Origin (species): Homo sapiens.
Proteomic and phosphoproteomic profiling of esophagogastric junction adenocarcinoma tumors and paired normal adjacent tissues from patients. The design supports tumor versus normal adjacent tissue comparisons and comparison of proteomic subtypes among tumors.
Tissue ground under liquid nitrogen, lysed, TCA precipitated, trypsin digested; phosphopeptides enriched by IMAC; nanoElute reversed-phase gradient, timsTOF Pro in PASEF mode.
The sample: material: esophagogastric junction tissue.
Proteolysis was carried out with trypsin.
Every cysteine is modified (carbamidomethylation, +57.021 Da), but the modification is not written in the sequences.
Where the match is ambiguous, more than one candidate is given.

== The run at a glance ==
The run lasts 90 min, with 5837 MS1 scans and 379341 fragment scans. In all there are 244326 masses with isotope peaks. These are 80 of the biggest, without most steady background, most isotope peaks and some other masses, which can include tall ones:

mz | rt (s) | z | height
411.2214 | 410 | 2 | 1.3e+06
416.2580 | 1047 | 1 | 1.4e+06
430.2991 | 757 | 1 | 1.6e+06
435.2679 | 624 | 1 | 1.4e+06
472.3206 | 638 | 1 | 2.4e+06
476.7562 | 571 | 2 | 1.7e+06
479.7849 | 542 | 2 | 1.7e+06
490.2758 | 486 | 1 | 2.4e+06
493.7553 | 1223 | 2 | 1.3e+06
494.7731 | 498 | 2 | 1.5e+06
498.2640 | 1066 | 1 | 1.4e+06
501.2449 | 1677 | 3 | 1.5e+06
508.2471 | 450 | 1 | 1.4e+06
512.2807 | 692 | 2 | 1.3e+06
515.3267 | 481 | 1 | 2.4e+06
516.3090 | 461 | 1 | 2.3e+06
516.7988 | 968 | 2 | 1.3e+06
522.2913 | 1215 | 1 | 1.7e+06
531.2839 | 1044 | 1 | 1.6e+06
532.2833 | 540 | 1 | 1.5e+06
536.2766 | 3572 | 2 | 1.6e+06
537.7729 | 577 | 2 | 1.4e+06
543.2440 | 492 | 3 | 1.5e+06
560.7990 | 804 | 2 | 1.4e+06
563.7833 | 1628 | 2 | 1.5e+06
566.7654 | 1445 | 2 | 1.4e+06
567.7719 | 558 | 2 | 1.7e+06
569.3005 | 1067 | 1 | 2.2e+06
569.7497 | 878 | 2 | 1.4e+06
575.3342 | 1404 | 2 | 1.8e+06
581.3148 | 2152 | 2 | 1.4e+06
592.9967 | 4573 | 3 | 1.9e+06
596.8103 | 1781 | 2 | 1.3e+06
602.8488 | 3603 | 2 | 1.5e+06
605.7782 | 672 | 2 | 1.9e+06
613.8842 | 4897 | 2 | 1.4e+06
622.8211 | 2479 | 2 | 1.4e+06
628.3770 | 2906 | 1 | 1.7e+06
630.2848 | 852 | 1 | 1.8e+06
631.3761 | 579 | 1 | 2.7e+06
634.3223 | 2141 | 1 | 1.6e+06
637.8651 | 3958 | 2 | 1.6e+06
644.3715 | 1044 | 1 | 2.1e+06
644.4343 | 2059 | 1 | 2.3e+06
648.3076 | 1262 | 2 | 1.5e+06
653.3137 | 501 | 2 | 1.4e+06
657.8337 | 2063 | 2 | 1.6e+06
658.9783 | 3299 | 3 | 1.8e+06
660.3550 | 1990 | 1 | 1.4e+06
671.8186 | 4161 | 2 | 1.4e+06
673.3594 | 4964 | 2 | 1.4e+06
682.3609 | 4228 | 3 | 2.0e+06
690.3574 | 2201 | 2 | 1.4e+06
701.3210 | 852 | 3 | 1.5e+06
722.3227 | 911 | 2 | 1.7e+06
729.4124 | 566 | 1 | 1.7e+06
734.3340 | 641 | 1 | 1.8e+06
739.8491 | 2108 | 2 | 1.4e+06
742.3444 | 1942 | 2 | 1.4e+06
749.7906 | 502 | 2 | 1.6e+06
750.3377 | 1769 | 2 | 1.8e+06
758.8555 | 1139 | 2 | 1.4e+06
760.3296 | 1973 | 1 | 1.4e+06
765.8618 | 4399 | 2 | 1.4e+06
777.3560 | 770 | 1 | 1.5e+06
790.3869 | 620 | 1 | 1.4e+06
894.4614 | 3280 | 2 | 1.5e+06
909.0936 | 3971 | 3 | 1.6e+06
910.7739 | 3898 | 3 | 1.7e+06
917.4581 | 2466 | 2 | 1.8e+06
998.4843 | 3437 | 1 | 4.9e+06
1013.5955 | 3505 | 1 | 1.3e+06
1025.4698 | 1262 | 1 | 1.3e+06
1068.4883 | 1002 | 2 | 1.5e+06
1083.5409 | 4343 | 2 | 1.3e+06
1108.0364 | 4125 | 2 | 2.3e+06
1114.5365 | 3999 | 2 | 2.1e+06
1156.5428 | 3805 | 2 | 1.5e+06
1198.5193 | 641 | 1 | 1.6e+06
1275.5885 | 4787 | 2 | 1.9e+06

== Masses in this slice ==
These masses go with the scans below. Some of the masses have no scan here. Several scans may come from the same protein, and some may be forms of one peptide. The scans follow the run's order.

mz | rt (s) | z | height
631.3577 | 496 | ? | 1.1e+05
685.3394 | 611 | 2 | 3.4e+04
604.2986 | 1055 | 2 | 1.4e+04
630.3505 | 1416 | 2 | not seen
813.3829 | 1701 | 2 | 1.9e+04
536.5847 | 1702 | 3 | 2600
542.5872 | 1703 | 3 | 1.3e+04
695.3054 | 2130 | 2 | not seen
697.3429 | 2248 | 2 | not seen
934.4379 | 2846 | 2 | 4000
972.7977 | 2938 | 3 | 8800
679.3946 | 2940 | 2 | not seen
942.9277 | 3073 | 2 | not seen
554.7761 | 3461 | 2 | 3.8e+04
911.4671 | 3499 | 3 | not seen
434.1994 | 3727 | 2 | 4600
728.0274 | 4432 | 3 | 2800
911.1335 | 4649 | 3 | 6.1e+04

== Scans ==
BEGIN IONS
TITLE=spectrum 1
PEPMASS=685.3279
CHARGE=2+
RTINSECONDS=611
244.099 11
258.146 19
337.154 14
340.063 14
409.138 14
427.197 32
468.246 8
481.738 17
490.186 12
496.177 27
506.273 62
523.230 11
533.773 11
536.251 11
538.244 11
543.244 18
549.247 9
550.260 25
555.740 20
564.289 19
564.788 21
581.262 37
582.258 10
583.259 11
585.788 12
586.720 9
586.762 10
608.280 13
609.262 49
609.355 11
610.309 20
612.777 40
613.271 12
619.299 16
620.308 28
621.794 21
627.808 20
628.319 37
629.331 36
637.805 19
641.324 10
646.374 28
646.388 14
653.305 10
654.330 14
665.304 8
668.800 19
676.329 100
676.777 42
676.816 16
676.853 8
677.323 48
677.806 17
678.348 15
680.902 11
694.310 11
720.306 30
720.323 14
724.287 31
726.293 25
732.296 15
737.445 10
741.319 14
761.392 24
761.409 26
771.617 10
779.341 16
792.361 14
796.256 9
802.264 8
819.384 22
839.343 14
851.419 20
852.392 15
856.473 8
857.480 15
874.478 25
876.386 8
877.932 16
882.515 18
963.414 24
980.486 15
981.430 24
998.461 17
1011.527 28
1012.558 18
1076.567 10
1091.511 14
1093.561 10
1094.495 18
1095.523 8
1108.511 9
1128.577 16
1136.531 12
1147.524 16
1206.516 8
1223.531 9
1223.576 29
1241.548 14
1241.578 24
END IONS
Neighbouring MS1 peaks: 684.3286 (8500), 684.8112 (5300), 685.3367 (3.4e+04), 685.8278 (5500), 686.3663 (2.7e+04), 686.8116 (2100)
Matched peaks:
y2-H2O: 258.146
b4: 496.177
y8 2+: 506.273
a5: 581.262
b5: 609.262
y10-NH3 2+: 619.299
y10 2+: 627.808
y5: 646.374
prec-H2O 2+: 676.329
prec-NH3 2+: 676.816
b6: 724.287
y6: 761.409
b7: 852.392
y7-H2O: 856.473
y7: 874.478
b8-H2O: 963.414
b8: 981.430
y8: 1011.527
b9: 1094.495
b10-NH3: 1206.516
b10: 1223.576
Suggested sequence: DQDHLDKEIEK (0.99)

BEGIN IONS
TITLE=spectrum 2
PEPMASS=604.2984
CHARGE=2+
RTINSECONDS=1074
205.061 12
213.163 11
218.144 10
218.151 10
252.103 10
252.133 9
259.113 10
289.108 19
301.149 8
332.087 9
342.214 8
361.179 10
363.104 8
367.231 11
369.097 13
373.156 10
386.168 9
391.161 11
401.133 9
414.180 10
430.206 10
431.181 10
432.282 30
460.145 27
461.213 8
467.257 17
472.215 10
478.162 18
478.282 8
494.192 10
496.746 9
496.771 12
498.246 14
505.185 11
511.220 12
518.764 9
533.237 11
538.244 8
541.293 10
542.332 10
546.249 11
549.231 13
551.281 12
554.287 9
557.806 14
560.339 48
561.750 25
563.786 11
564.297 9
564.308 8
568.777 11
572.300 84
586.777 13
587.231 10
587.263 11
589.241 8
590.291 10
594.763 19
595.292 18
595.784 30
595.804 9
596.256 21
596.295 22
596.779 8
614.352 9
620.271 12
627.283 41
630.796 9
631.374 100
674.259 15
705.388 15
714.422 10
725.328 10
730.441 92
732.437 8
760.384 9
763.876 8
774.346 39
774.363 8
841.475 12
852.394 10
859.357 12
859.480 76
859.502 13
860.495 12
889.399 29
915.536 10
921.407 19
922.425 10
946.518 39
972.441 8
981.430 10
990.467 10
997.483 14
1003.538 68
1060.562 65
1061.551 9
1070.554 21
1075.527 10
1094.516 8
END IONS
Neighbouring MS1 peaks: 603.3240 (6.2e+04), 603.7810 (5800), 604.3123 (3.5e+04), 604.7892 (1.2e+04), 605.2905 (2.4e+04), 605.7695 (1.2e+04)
Matched peaks:
b2: 205.061
y2: 218.151
int. AQT: 301.149
y4: 432.282
b5-H2O: 460.145
b5: 478.162
y5-H2O: 542.332
y5: 560.339
prec-CH4SO 2+: 572.300
prec-H2O 2+: 595.292
prec-NH3 2+: 595.784
y6-NH3: 614.352
y6: 631.374
y7: 730.441
y8-H2O: 841.475
b9-H2O: 859.357
y8: 859.480
y9: 946.518
b10-H2O: 972.441
b10: 990.467
y10: 1003.538
y11: 1060.562
Suggested sequence: M[Oxidation]GGSEVAQTLAK (0.99)

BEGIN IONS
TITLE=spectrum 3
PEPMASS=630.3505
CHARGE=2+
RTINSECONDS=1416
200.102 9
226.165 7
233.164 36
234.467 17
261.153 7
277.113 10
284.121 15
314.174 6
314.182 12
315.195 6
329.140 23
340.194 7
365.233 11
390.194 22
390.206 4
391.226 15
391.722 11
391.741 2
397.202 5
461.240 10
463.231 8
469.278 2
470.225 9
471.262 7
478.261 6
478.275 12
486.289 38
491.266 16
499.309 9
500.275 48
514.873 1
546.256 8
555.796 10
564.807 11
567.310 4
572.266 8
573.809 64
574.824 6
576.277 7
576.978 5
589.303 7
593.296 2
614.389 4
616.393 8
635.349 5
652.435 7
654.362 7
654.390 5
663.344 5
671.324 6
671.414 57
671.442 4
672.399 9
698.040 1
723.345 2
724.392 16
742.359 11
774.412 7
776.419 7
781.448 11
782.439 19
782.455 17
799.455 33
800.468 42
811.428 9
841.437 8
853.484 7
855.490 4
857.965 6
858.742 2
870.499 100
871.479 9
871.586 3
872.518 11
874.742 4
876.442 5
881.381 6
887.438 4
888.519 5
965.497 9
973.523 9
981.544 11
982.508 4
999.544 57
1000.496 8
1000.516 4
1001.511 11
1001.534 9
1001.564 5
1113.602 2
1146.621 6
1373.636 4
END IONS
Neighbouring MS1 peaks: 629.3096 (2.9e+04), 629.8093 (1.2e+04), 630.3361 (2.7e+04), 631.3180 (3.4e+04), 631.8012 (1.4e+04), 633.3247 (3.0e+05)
Matched peaks:
int. AQ: 200.102
a2: 233.164
int. QGK: 314.182
b3: 390.206
y7-H2O 2+: 391.226
y7-NH3 2+: 391.722
b4: 461.240
y4: 486.289
y9-H2O 2+: 491.266
y9 2+: 500.275
y10-H2O 2+: 564.807
b5-NH3: 572.266
y10 2+: 573.809
b5: 589.303
y5: 614.389
y6-NH3: 654.390
y6: 671.414
b7: 774.412
y7-H2O: 781.448
y7-NH3: 782.439
y7: 799.455
y8-NH3: 853.484
y8: 870.499
b8: 871.479
y9-H2O: 981.544
b9-H2O: 982.508
y9: 999.544
b9: 1000.516
b10: 1113.602
y10: 1146.621
Suggested sequence: LFEAQGKPELK (0.99)

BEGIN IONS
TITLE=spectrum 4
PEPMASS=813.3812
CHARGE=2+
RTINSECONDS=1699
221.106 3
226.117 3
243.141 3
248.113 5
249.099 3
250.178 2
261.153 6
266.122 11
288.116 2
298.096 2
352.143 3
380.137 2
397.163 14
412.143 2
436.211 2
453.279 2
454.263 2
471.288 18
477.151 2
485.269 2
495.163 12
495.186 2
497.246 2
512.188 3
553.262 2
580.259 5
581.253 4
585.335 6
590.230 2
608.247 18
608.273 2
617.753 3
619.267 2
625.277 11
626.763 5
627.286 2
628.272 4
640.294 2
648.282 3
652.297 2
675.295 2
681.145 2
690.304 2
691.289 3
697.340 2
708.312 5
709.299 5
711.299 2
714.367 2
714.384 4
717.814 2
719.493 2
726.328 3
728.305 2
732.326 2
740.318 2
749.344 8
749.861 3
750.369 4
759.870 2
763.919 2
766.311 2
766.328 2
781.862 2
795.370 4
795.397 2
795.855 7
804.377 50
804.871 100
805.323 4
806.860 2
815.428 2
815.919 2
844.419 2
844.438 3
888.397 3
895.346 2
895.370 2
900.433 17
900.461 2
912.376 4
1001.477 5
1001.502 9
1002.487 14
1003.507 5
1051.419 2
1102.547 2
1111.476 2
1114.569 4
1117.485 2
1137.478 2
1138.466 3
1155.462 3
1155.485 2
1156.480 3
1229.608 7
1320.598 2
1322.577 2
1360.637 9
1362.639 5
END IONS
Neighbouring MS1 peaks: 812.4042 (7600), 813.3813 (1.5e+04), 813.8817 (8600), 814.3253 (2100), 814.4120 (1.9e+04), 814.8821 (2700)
Matched peaks:
y2-H2O: 243.141
b2-H2O: 248.113
b2-NH3: 249.099
y2: 261.153
b2: 266.122
int. TGE: 288.116
b3-NH3: 380.137
b3: 397.163
y4-H2O: 453.279
y4-NH3: 454.263
y4: 471.288
b4-NH3: 495.163
b4: 512.188
y5: 585.335
b5-NH3: 608.247
b11-H2O 2+: 617.753
b5: 625.277
b11 2+: 626.763
y6-NH3: 697.340
b6-H2O: 708.312
b6-NH3: 709.299
y6: 714.384
b6: 726.328
b13 2+: 740.318
y13 2+: 749.344
b7-NH3: 766.311
prec-H2O 2+: 804.377
prec-NH3 2+: 804.871
b8-NH3: 895.370
y8: 900.433
b8: 912.376
y9: 1001.502
y10: 1114.569
b10-H2O: 1137.478
b10-NH3: 1138.466
b10: 1155.462
y11: 1229.608
y12: 1360.637
Suggested sequence: QHMDITGEENPLNK (0.99)

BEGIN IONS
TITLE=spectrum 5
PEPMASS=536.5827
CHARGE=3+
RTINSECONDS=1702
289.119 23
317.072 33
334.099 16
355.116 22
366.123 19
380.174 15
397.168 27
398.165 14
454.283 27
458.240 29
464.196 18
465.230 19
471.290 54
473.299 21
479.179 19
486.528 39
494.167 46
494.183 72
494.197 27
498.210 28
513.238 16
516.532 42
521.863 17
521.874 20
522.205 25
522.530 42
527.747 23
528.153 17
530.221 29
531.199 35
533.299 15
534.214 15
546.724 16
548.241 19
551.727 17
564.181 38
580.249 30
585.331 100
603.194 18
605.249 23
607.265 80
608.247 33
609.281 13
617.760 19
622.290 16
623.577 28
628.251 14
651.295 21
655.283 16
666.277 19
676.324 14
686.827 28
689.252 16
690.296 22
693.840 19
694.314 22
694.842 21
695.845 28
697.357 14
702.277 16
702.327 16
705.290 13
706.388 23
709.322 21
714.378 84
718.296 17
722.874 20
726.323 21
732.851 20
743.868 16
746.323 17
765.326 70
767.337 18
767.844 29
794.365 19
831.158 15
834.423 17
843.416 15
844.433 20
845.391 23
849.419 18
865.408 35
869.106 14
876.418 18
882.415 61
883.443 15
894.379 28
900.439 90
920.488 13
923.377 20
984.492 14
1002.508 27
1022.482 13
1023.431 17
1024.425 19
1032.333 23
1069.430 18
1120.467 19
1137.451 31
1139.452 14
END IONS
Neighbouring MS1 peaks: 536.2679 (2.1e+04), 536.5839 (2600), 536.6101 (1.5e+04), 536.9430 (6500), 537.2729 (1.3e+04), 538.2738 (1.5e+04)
Matched peaks:
b3: 397.168
y4: 471.290
b4-H2O: 494.183
y5: 585.331
b5-H2O: 607.265
b5-NH3: 608.247
b11 2+: 617.760
b6-H2O: 690.296
y6-NH3: 697.357
y6: 714.378
b7: 765.326
y7: 843.416
y8-H2O: 882.415
b8: 894.379
y8: 900.439
b9: 1023.431
b9 isotope: 1024.425
b10: 1137.451
Suggested sequence: QHMDIT[Dehydrated]GEENPLNK (0.45); or QHMD[Dehydrated]ITGEENPLNK (0.40)

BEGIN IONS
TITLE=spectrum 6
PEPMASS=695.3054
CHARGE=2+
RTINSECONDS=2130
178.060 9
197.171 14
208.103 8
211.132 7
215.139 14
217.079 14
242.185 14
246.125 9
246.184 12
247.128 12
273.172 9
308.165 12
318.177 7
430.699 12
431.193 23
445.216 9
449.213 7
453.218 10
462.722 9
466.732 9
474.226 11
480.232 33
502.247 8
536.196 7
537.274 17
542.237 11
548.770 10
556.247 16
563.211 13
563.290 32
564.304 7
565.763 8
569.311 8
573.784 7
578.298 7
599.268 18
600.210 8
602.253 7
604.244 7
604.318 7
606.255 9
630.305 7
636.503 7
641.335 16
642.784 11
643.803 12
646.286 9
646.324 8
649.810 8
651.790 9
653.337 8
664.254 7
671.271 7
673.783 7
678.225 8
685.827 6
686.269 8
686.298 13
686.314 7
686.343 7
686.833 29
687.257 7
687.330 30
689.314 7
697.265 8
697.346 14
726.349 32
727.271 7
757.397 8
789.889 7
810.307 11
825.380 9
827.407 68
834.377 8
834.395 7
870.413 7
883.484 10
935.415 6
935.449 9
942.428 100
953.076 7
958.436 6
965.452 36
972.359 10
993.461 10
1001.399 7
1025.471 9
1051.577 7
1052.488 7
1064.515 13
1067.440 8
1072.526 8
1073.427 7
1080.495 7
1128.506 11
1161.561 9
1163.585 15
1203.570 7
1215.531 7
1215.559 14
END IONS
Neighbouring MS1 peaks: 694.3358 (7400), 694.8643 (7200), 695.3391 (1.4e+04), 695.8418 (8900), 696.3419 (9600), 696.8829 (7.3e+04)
Matched peaks:
y8-NH3 2+: 556.247
b5: 563.211
y4: 563.290
y9-H2O 2+: 599.268
y10-H2O 2+: 642.784
y10 2+: 651.790
b6: 664.254
prec-H2O 2+: 686.298
y5: 726.349
y6: 827.407
y7: 942.428
b8-H2O: 972.359
y8: 1128.506
y9: 1215.531
Suggested sequence: SSSWDTYYQPR (0.99)

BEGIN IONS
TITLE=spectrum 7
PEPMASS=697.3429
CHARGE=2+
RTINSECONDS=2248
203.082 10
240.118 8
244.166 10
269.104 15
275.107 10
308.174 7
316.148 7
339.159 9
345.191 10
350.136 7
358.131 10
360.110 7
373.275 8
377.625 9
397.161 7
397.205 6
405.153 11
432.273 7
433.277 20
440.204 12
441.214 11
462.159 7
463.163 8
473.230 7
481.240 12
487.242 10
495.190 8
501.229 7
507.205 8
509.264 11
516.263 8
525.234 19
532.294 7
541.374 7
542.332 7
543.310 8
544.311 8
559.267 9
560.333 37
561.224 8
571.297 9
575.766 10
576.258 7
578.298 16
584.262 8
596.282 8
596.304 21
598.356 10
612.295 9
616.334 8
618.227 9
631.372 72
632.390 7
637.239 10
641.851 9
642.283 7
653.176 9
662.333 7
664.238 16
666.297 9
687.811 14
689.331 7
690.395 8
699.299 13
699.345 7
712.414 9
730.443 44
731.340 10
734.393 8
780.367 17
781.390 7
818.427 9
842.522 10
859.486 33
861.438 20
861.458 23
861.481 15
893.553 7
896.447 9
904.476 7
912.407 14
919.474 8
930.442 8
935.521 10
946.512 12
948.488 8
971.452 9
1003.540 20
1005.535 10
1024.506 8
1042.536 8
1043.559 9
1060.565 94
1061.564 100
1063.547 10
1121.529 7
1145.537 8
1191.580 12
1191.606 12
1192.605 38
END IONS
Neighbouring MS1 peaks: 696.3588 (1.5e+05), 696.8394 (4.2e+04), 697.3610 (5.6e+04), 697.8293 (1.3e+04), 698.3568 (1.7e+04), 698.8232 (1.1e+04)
Relative to scan 2, the neutral mass is about 186.09 Da heavier. Recurring here: scan 2's y5, y6, y7, y8, y9, y10 and y11. Moved by the same mass: scan 2's b5 to 664.238 (b7 here).
Matched peaks:
b2: 203.082
int. SEV: 316.148
y5-H2O: 542.332
y5-NH3: 543.310
y5: 560.333
y12 2+: 596.304
y6: 631.372
b7: 664.238
y7: 730.443
y8: 859.486
y9: 946.512
y10: 1003.540
y11-H2O: 1042.536
y11: 1060.565
y11 isotope: 1061.564
y12: 1191.606
Suggested sequence: AMMGGSEVAQTLAK (0.99)

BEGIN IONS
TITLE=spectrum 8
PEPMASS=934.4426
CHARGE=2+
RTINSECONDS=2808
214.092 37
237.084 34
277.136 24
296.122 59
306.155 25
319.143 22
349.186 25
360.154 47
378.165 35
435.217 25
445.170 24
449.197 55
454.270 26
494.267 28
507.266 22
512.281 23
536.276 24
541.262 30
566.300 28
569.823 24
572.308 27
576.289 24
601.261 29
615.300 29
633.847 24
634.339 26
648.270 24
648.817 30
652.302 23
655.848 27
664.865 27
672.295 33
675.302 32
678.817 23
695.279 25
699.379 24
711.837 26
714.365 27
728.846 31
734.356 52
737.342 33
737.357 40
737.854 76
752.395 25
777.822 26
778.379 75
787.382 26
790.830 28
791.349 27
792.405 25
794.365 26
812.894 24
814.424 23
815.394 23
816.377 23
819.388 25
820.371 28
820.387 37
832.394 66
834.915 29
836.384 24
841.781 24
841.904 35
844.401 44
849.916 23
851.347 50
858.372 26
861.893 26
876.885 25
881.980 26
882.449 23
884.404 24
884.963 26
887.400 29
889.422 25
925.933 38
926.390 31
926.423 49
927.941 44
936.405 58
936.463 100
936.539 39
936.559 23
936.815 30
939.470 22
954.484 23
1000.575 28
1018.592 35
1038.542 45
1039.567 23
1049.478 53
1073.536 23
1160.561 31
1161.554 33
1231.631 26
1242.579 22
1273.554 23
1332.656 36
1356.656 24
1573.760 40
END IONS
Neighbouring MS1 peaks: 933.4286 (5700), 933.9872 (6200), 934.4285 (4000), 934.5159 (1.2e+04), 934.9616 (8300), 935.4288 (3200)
Matched peaks:
y2: 296.122
b3-H2O: 360.154
b3: 378.165
b4: 449.197
y4: 494.267
b13-H2O 2+: 678.817
b14-NH3 2+: 728.846
b14 2+: 737.357
b15-NH3 2+: 778.379
y15 2+: 819.388
y7: 832.394
b16-H2O 2+: 834.915
prec-NH3 2+: 925.933
y9: 1073.536
y10: 1160.561
y10 isotope: 1161.554
b12-H2O: 1242.579
y12: 1332.656
Suggested sequence: ETFASTASQLHSNVVNY (0.99)

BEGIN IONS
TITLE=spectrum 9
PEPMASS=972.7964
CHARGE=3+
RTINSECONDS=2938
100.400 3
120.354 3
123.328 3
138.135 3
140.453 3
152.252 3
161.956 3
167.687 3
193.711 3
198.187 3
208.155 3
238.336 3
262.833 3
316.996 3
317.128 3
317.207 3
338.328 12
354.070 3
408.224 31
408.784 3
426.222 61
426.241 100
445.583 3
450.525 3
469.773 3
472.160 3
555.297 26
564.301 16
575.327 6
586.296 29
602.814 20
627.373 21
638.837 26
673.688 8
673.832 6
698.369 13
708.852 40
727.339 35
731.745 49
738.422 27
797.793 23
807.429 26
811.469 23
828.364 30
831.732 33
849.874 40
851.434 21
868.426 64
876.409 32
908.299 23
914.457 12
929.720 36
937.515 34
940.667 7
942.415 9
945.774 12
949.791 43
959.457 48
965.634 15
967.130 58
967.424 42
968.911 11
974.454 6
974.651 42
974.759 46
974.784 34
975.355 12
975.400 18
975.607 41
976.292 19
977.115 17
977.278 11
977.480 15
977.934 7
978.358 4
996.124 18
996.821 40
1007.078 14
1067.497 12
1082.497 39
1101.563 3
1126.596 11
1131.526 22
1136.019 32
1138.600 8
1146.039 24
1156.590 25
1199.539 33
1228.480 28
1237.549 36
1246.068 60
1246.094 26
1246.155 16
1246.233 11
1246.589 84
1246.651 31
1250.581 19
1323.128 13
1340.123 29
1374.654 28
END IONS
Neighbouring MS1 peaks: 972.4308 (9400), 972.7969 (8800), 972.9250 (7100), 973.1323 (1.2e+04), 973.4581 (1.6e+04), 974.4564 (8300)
Matched peaks:
b5-H2O: 408.224
b5: 426.241
b18 2+: 851.434
y7: 942.415
prec-NH3 3+: 967.130
y17-H2O 2+: 974.454
y19 2+: 1082.497
y22-NH3 2+: 1237.549
y22 2+: 1246.068
b25 2+: 1323.128
y25 2+: 1374.654
Suggested sequence: APASVPETPTAVTAPHSSSWDTYYQPR (0.60)

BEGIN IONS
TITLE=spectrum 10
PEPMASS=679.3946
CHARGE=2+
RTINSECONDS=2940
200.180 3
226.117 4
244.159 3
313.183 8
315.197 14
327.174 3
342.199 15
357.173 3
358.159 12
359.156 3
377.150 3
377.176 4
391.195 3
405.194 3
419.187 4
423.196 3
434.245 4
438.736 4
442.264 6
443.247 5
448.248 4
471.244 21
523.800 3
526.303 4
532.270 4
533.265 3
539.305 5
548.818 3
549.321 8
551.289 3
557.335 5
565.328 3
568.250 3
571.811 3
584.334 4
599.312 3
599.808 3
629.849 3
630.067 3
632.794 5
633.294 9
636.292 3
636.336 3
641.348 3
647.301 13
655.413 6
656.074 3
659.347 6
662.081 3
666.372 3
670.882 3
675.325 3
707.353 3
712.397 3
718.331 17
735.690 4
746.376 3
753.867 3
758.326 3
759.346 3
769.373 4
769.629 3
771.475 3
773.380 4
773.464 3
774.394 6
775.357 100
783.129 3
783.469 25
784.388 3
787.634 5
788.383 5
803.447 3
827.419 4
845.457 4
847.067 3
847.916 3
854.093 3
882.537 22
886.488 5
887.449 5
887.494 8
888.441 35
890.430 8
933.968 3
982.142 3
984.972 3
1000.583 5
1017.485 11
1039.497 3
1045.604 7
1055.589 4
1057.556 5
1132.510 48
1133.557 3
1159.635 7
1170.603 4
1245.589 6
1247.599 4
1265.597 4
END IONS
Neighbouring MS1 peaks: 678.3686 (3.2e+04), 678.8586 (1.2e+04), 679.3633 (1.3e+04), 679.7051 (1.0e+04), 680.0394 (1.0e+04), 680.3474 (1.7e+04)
Matched peaks:
b3: 313.183
y3: 315.197
y10-NH3 2+: 571.811
y11 2+: 629.849
y6: 655.413
prec-NH3 2+: 670.882
y7: 783.469
y8: 882.537
y9: 1045.604
y10: 1159.635
Suggested sequence: VVNYVQQIVAPK (0.85)

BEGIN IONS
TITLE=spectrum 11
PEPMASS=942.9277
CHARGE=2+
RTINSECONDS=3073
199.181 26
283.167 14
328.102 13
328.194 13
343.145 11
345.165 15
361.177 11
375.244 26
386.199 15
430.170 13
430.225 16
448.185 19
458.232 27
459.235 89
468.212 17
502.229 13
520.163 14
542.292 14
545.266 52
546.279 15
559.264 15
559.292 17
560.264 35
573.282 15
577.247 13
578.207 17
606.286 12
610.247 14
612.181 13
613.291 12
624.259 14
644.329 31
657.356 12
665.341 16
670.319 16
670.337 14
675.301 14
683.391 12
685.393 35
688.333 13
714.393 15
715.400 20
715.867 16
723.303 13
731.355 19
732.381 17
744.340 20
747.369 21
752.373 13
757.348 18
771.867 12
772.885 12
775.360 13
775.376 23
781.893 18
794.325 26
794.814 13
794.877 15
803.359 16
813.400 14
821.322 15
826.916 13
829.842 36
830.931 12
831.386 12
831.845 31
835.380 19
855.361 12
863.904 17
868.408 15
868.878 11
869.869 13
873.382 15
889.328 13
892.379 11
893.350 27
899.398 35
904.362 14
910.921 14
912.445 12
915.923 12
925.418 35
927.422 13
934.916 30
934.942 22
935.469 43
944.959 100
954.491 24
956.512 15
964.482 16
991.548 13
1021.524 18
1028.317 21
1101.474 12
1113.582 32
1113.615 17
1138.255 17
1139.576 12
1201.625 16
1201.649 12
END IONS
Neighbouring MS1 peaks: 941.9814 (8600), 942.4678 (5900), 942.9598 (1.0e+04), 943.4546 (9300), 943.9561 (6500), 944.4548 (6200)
Matched peaks:
a2: 199.181
b7: 744.340
y13 2+: 794.325
y14-NH3 2+: 821.322
y14 2+: 829.842
b8-H2O: 855.361
b8: 873.382
y7: 899.398
b10: 1101.474
Suggested sequence: LLACDGNEIDTM[Oxidation]FVDR (0.90)

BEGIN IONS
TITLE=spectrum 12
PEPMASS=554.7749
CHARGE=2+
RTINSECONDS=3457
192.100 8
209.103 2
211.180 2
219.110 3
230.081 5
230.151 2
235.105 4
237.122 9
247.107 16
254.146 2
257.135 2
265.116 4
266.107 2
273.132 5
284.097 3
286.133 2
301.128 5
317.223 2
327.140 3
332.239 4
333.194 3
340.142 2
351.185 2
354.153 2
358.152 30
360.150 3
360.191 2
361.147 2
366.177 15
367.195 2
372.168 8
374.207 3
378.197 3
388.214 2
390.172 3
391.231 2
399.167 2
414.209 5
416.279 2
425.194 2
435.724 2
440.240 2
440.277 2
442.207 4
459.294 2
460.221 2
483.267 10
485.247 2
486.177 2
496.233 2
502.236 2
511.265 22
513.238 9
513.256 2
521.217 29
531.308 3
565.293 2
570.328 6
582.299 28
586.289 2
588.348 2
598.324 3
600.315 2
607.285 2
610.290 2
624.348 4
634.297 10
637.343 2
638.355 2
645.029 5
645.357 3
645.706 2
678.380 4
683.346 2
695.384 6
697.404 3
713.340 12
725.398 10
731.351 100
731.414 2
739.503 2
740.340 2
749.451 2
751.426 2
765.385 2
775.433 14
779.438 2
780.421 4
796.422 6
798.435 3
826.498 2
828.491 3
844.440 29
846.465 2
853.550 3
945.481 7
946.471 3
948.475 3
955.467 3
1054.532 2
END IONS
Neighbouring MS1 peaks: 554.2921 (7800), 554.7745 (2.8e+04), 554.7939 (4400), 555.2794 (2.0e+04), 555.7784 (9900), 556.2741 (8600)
Matched peaks:
int. HA: 209.103
a2: 237.122
b2-H2O: 247.107
b2: 265.116
int. YH-CO: 273.132
int. YH: 301.128
y3-H2O: 340.142
y3: 358.152
b3-H2O: 360.191
y6 2+: 366.177
int. PLY: 374.207
b3: 378.197
int. LYH: 414.209
b7-H2O 2+: 435.724
int. LYHA: 485.247
int. PLYH: 511.265
y4: 521.217
b5-H2O: 570.328
int. PLYHA: 582.299
b5: 588.348
y5: 634.297
y6: 731.351
y7: 844.440
y8: 945.481
Suggested sequence: YTLPLYHAM (0.99)

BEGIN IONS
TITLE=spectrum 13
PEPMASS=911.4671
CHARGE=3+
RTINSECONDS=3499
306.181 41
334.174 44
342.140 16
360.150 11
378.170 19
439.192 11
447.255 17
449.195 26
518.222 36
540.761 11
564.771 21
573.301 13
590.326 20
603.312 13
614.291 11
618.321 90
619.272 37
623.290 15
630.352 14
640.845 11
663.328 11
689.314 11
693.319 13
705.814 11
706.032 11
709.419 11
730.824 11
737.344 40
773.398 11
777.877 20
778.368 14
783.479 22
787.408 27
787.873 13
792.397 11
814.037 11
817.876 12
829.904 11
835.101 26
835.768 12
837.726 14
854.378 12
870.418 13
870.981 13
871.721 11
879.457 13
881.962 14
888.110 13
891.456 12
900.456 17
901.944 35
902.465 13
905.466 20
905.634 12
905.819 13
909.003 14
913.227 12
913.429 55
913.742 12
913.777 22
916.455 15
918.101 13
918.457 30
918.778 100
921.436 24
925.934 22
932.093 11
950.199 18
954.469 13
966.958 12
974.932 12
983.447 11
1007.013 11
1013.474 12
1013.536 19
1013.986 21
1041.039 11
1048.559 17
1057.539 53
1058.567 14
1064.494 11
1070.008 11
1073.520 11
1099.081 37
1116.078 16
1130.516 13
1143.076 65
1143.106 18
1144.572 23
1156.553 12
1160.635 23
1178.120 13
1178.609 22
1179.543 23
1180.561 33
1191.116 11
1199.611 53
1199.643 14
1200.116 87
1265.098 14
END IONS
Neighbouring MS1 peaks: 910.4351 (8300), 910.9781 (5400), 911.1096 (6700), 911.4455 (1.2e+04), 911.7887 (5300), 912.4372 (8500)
Matched peaks:
b3-H2O: 360.150
b3: 378.170
b4: 449.195
b5-H2O: 518.222
b6-H2O: 619.272
y11 2+: 630.352
b14 2+: 737.344
b15-H2O 2+: 777.877
b15-NH3 2+: 778.368
y7: 783.479
prec-H2O 3+: 905.466
b17 2+: 925.934
b18-NH3 2+: 966.958
y19 2+: 1048.559
y20 2+: 1099.081
y10: 1160.635
y22 2+: 1178.120
Suggested sequence: ETFASTASQLHSNVVN[Deamidated]YVQQIVAPK (0.25)

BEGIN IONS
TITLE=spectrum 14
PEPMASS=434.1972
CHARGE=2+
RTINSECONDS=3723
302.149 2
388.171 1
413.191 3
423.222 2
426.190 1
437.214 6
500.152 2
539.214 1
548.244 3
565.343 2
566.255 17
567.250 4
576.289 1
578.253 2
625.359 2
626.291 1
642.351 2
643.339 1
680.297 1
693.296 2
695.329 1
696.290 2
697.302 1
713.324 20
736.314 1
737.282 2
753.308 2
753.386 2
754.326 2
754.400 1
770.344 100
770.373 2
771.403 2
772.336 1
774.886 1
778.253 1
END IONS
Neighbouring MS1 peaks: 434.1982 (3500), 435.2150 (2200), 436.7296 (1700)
Matched peaks:
b3: 302.149
y3: 437.214
int. FEFD: 539.214
y4-H2O: 548.244
y4: 566.255
y5-NH3: 696.290
y5: 713.324
y6: 770.344
Suggested sequence: PGFEFDR (0.99)

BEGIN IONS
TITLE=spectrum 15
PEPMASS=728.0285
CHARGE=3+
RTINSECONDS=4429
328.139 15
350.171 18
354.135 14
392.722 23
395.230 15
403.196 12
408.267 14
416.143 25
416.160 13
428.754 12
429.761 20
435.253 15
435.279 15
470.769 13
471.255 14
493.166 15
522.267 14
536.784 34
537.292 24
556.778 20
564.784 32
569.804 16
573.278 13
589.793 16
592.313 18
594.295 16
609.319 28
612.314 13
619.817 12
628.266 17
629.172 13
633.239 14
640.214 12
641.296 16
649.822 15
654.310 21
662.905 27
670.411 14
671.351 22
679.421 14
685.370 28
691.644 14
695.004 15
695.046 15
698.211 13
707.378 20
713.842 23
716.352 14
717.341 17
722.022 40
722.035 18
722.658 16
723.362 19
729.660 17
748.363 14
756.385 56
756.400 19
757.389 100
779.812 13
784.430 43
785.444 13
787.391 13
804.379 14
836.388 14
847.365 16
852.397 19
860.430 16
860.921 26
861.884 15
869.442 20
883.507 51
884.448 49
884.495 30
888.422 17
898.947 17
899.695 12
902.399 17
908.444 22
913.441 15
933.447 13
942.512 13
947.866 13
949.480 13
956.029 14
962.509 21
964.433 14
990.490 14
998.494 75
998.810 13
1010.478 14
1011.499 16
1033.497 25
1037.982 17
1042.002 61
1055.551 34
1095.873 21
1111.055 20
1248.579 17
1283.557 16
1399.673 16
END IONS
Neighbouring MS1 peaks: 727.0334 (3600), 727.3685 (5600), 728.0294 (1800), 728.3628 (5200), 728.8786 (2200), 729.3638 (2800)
Matched peaks:
b3: 350.171
b7 2+: 392.722
int. GDQD: 416.143
b9 2+: 470.769
b11 2+: 592.313
y5: 609.319
y11-H2O 2+: 641.296
b12 2+: 649.822
b6: 671.351
b13 2+: 713.842
prec-H2O 3+: 722.035
y13 2+: 756.385
y6: 756.400
b7: 784.430
b14 2+: 787.391
b15-NH3 2+: 836.388
y15 2+: 860.430
b8: 883.507
y7: 884.448
b16 2+: 888.422
y16-NH3 2+: 908.444
y17 2+: 998.494
y18-NH3 2+: 1033.497
y18 2+: 1042.002
b10: 1055.551
Suggested sequence: VSYLAHLVGDQDQFDSFLK (0.99)

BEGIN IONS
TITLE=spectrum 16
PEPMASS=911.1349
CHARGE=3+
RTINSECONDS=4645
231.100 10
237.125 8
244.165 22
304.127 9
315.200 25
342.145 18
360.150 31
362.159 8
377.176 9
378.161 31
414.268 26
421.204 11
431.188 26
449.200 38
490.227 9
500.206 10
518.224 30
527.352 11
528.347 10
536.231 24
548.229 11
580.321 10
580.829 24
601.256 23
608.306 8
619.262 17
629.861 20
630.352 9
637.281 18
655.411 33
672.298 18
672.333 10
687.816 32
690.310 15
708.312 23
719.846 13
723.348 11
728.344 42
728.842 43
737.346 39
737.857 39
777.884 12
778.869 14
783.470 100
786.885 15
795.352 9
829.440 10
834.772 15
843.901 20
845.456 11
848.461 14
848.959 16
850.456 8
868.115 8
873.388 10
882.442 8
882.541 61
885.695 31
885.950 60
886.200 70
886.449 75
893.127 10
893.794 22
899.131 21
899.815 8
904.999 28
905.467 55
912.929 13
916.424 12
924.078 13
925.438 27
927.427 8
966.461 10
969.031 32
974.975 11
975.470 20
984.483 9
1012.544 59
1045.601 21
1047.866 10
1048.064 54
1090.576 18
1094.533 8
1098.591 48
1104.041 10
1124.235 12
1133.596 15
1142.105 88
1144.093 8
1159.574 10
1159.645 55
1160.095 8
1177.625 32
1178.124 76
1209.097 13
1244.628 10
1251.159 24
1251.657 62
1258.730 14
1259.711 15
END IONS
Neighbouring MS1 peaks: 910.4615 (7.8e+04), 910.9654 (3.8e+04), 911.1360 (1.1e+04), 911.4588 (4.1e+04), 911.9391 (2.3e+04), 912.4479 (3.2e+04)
Compared with scan 8, the neutral mass is about 863.51 Da heavier. The peaks in common include scan 8's b3, b4 and b14 2+. Shifted by that mass, divided by the ion's charge: scan 8's y2 to 1159.645 (y10 here), y15 2+ to 1251.159 (y23 2+ here).
Matched peaks:
b2: 231.100
y2: 244.165
y3: 315.200
b3-H2O: 360.150
b3: 378.161
y4: 414.268
a4: 421.204
b4-H2O: 431.188
b4: 449.200
b5-H2O: 518.224
y5: 527.352
b5: 536.231
y10 2+: 580.321
b6-H2O: 619.262
y11 2+: 629.861
b6: 637.281
y6: 655.411
b13 2+: 687.816
b7-H2O: 690.310
b7: 708.312
b14-H2O 2+: 728.344
b14-NH3 2+: 728.842
b14 2+: 737.346
b15-H2O 2+: 777.884
y7: 783.470
b15 2+: 786.885
b8: 795.352
b16 2+: 843.901
y15 2+: 848.461
y15 2+ isotope: 848.959
y8: 882.541
y16 2+: 904.999
prec-NH3 3+: 905.467
b17-H2O 2+: 916.424
b17 2+: 925.438
b18-NH3 2+: 966.461
y17 2+: 969.031
b18 2+: 974.975
b18 2+ isotope: 975.470
y18 2+: 1012.544
y9: 1045.601
y19 2+: 1048.064
b20-NH3 2+: 1094.533
y20 2+: 1098.591
y21-NH3 2+: 1133.596
y21 2+: 1142.105
b21 2+: 1159.574
y10: 1159.645
y22 2+: 1177.625
y22 2+ isotope: 1178.124
b22 2+: 1209.097
b23 2+: 1244.628
y23 2+: 1251.159
y23 2+ isotope: 1251.657
y11: 1258.730
Suggested sequence: ETFASTASQLHSNVVNYVQQIVAPK (0.99)

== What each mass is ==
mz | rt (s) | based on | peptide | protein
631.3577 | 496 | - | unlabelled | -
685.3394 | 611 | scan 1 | DQDHLDKEIEK | PDRG1
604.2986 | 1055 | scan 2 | M[Oxidation]GGSEVAQTLAK | RNPEP
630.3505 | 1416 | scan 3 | LFEAQGKPELK | PDRG1
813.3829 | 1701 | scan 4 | QHMDITGEENPLNK | RNPEP
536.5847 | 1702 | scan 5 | QHMDIT[Dehydrated]GEENPLNK (site uncertain) | RNPEP
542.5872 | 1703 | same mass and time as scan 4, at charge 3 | QHMDITGEENPLNK | RNPEP
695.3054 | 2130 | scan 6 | SSSWDTYYQPR | ABHD16A
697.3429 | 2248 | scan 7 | AMMGGSEVAQTLAK | RNPEP
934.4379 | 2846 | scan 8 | ETFASTASQLHSNVVNY | RNPEP
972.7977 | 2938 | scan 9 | APASVPETPTAVTAPHSSSWDTYYQPR (uncertain) | ABHD16A, if the peptide is right
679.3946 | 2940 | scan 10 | VVNYVQQIVAPK | RNPEP
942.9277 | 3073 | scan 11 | LLACDGNEIDTM[Oxidation]FVDR | ABHD16A
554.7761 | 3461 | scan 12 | YTLPLYHAM | RNPEP
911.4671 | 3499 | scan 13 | ETFASTASQLHSNVVN[Deamidated]YVQQIVAPK (only a guess) | RNPEP, if the peptide is right
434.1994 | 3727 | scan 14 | PGFEFDR | RNPEP
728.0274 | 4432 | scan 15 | VSYLAHLVGDQDQFDSFLK | RNPEP
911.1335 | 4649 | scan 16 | ETFASTASQLHSNVVNYVQQIVAPK | RNPEP

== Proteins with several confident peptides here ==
- Scans 1 and 3: 2 peptides of p53 and DNA damage-regulated protein 1 (PDRG1, Q9NUG6). These scans cover residues 80-90 and 102-112 of its 133 residues.
- Scans 2, 4, 5, 7, 8, 10, 12, 14, 15 and 16: 9 peptides of Aminopeptidase B (RNPEP, Q9H4A4). These scans cover residues 381-394, 421-439, 475-481 and 603-648 of its 650 residues. Scan 13 may belong here too.
- Scans 6 and 11: 2 peptides of Phosphatidylserine lipase ABHD16A (ABHD16A, O95870). These scans cover residues 41-51 and 255-270 of its 558 residues. Scan 9 may belong here too.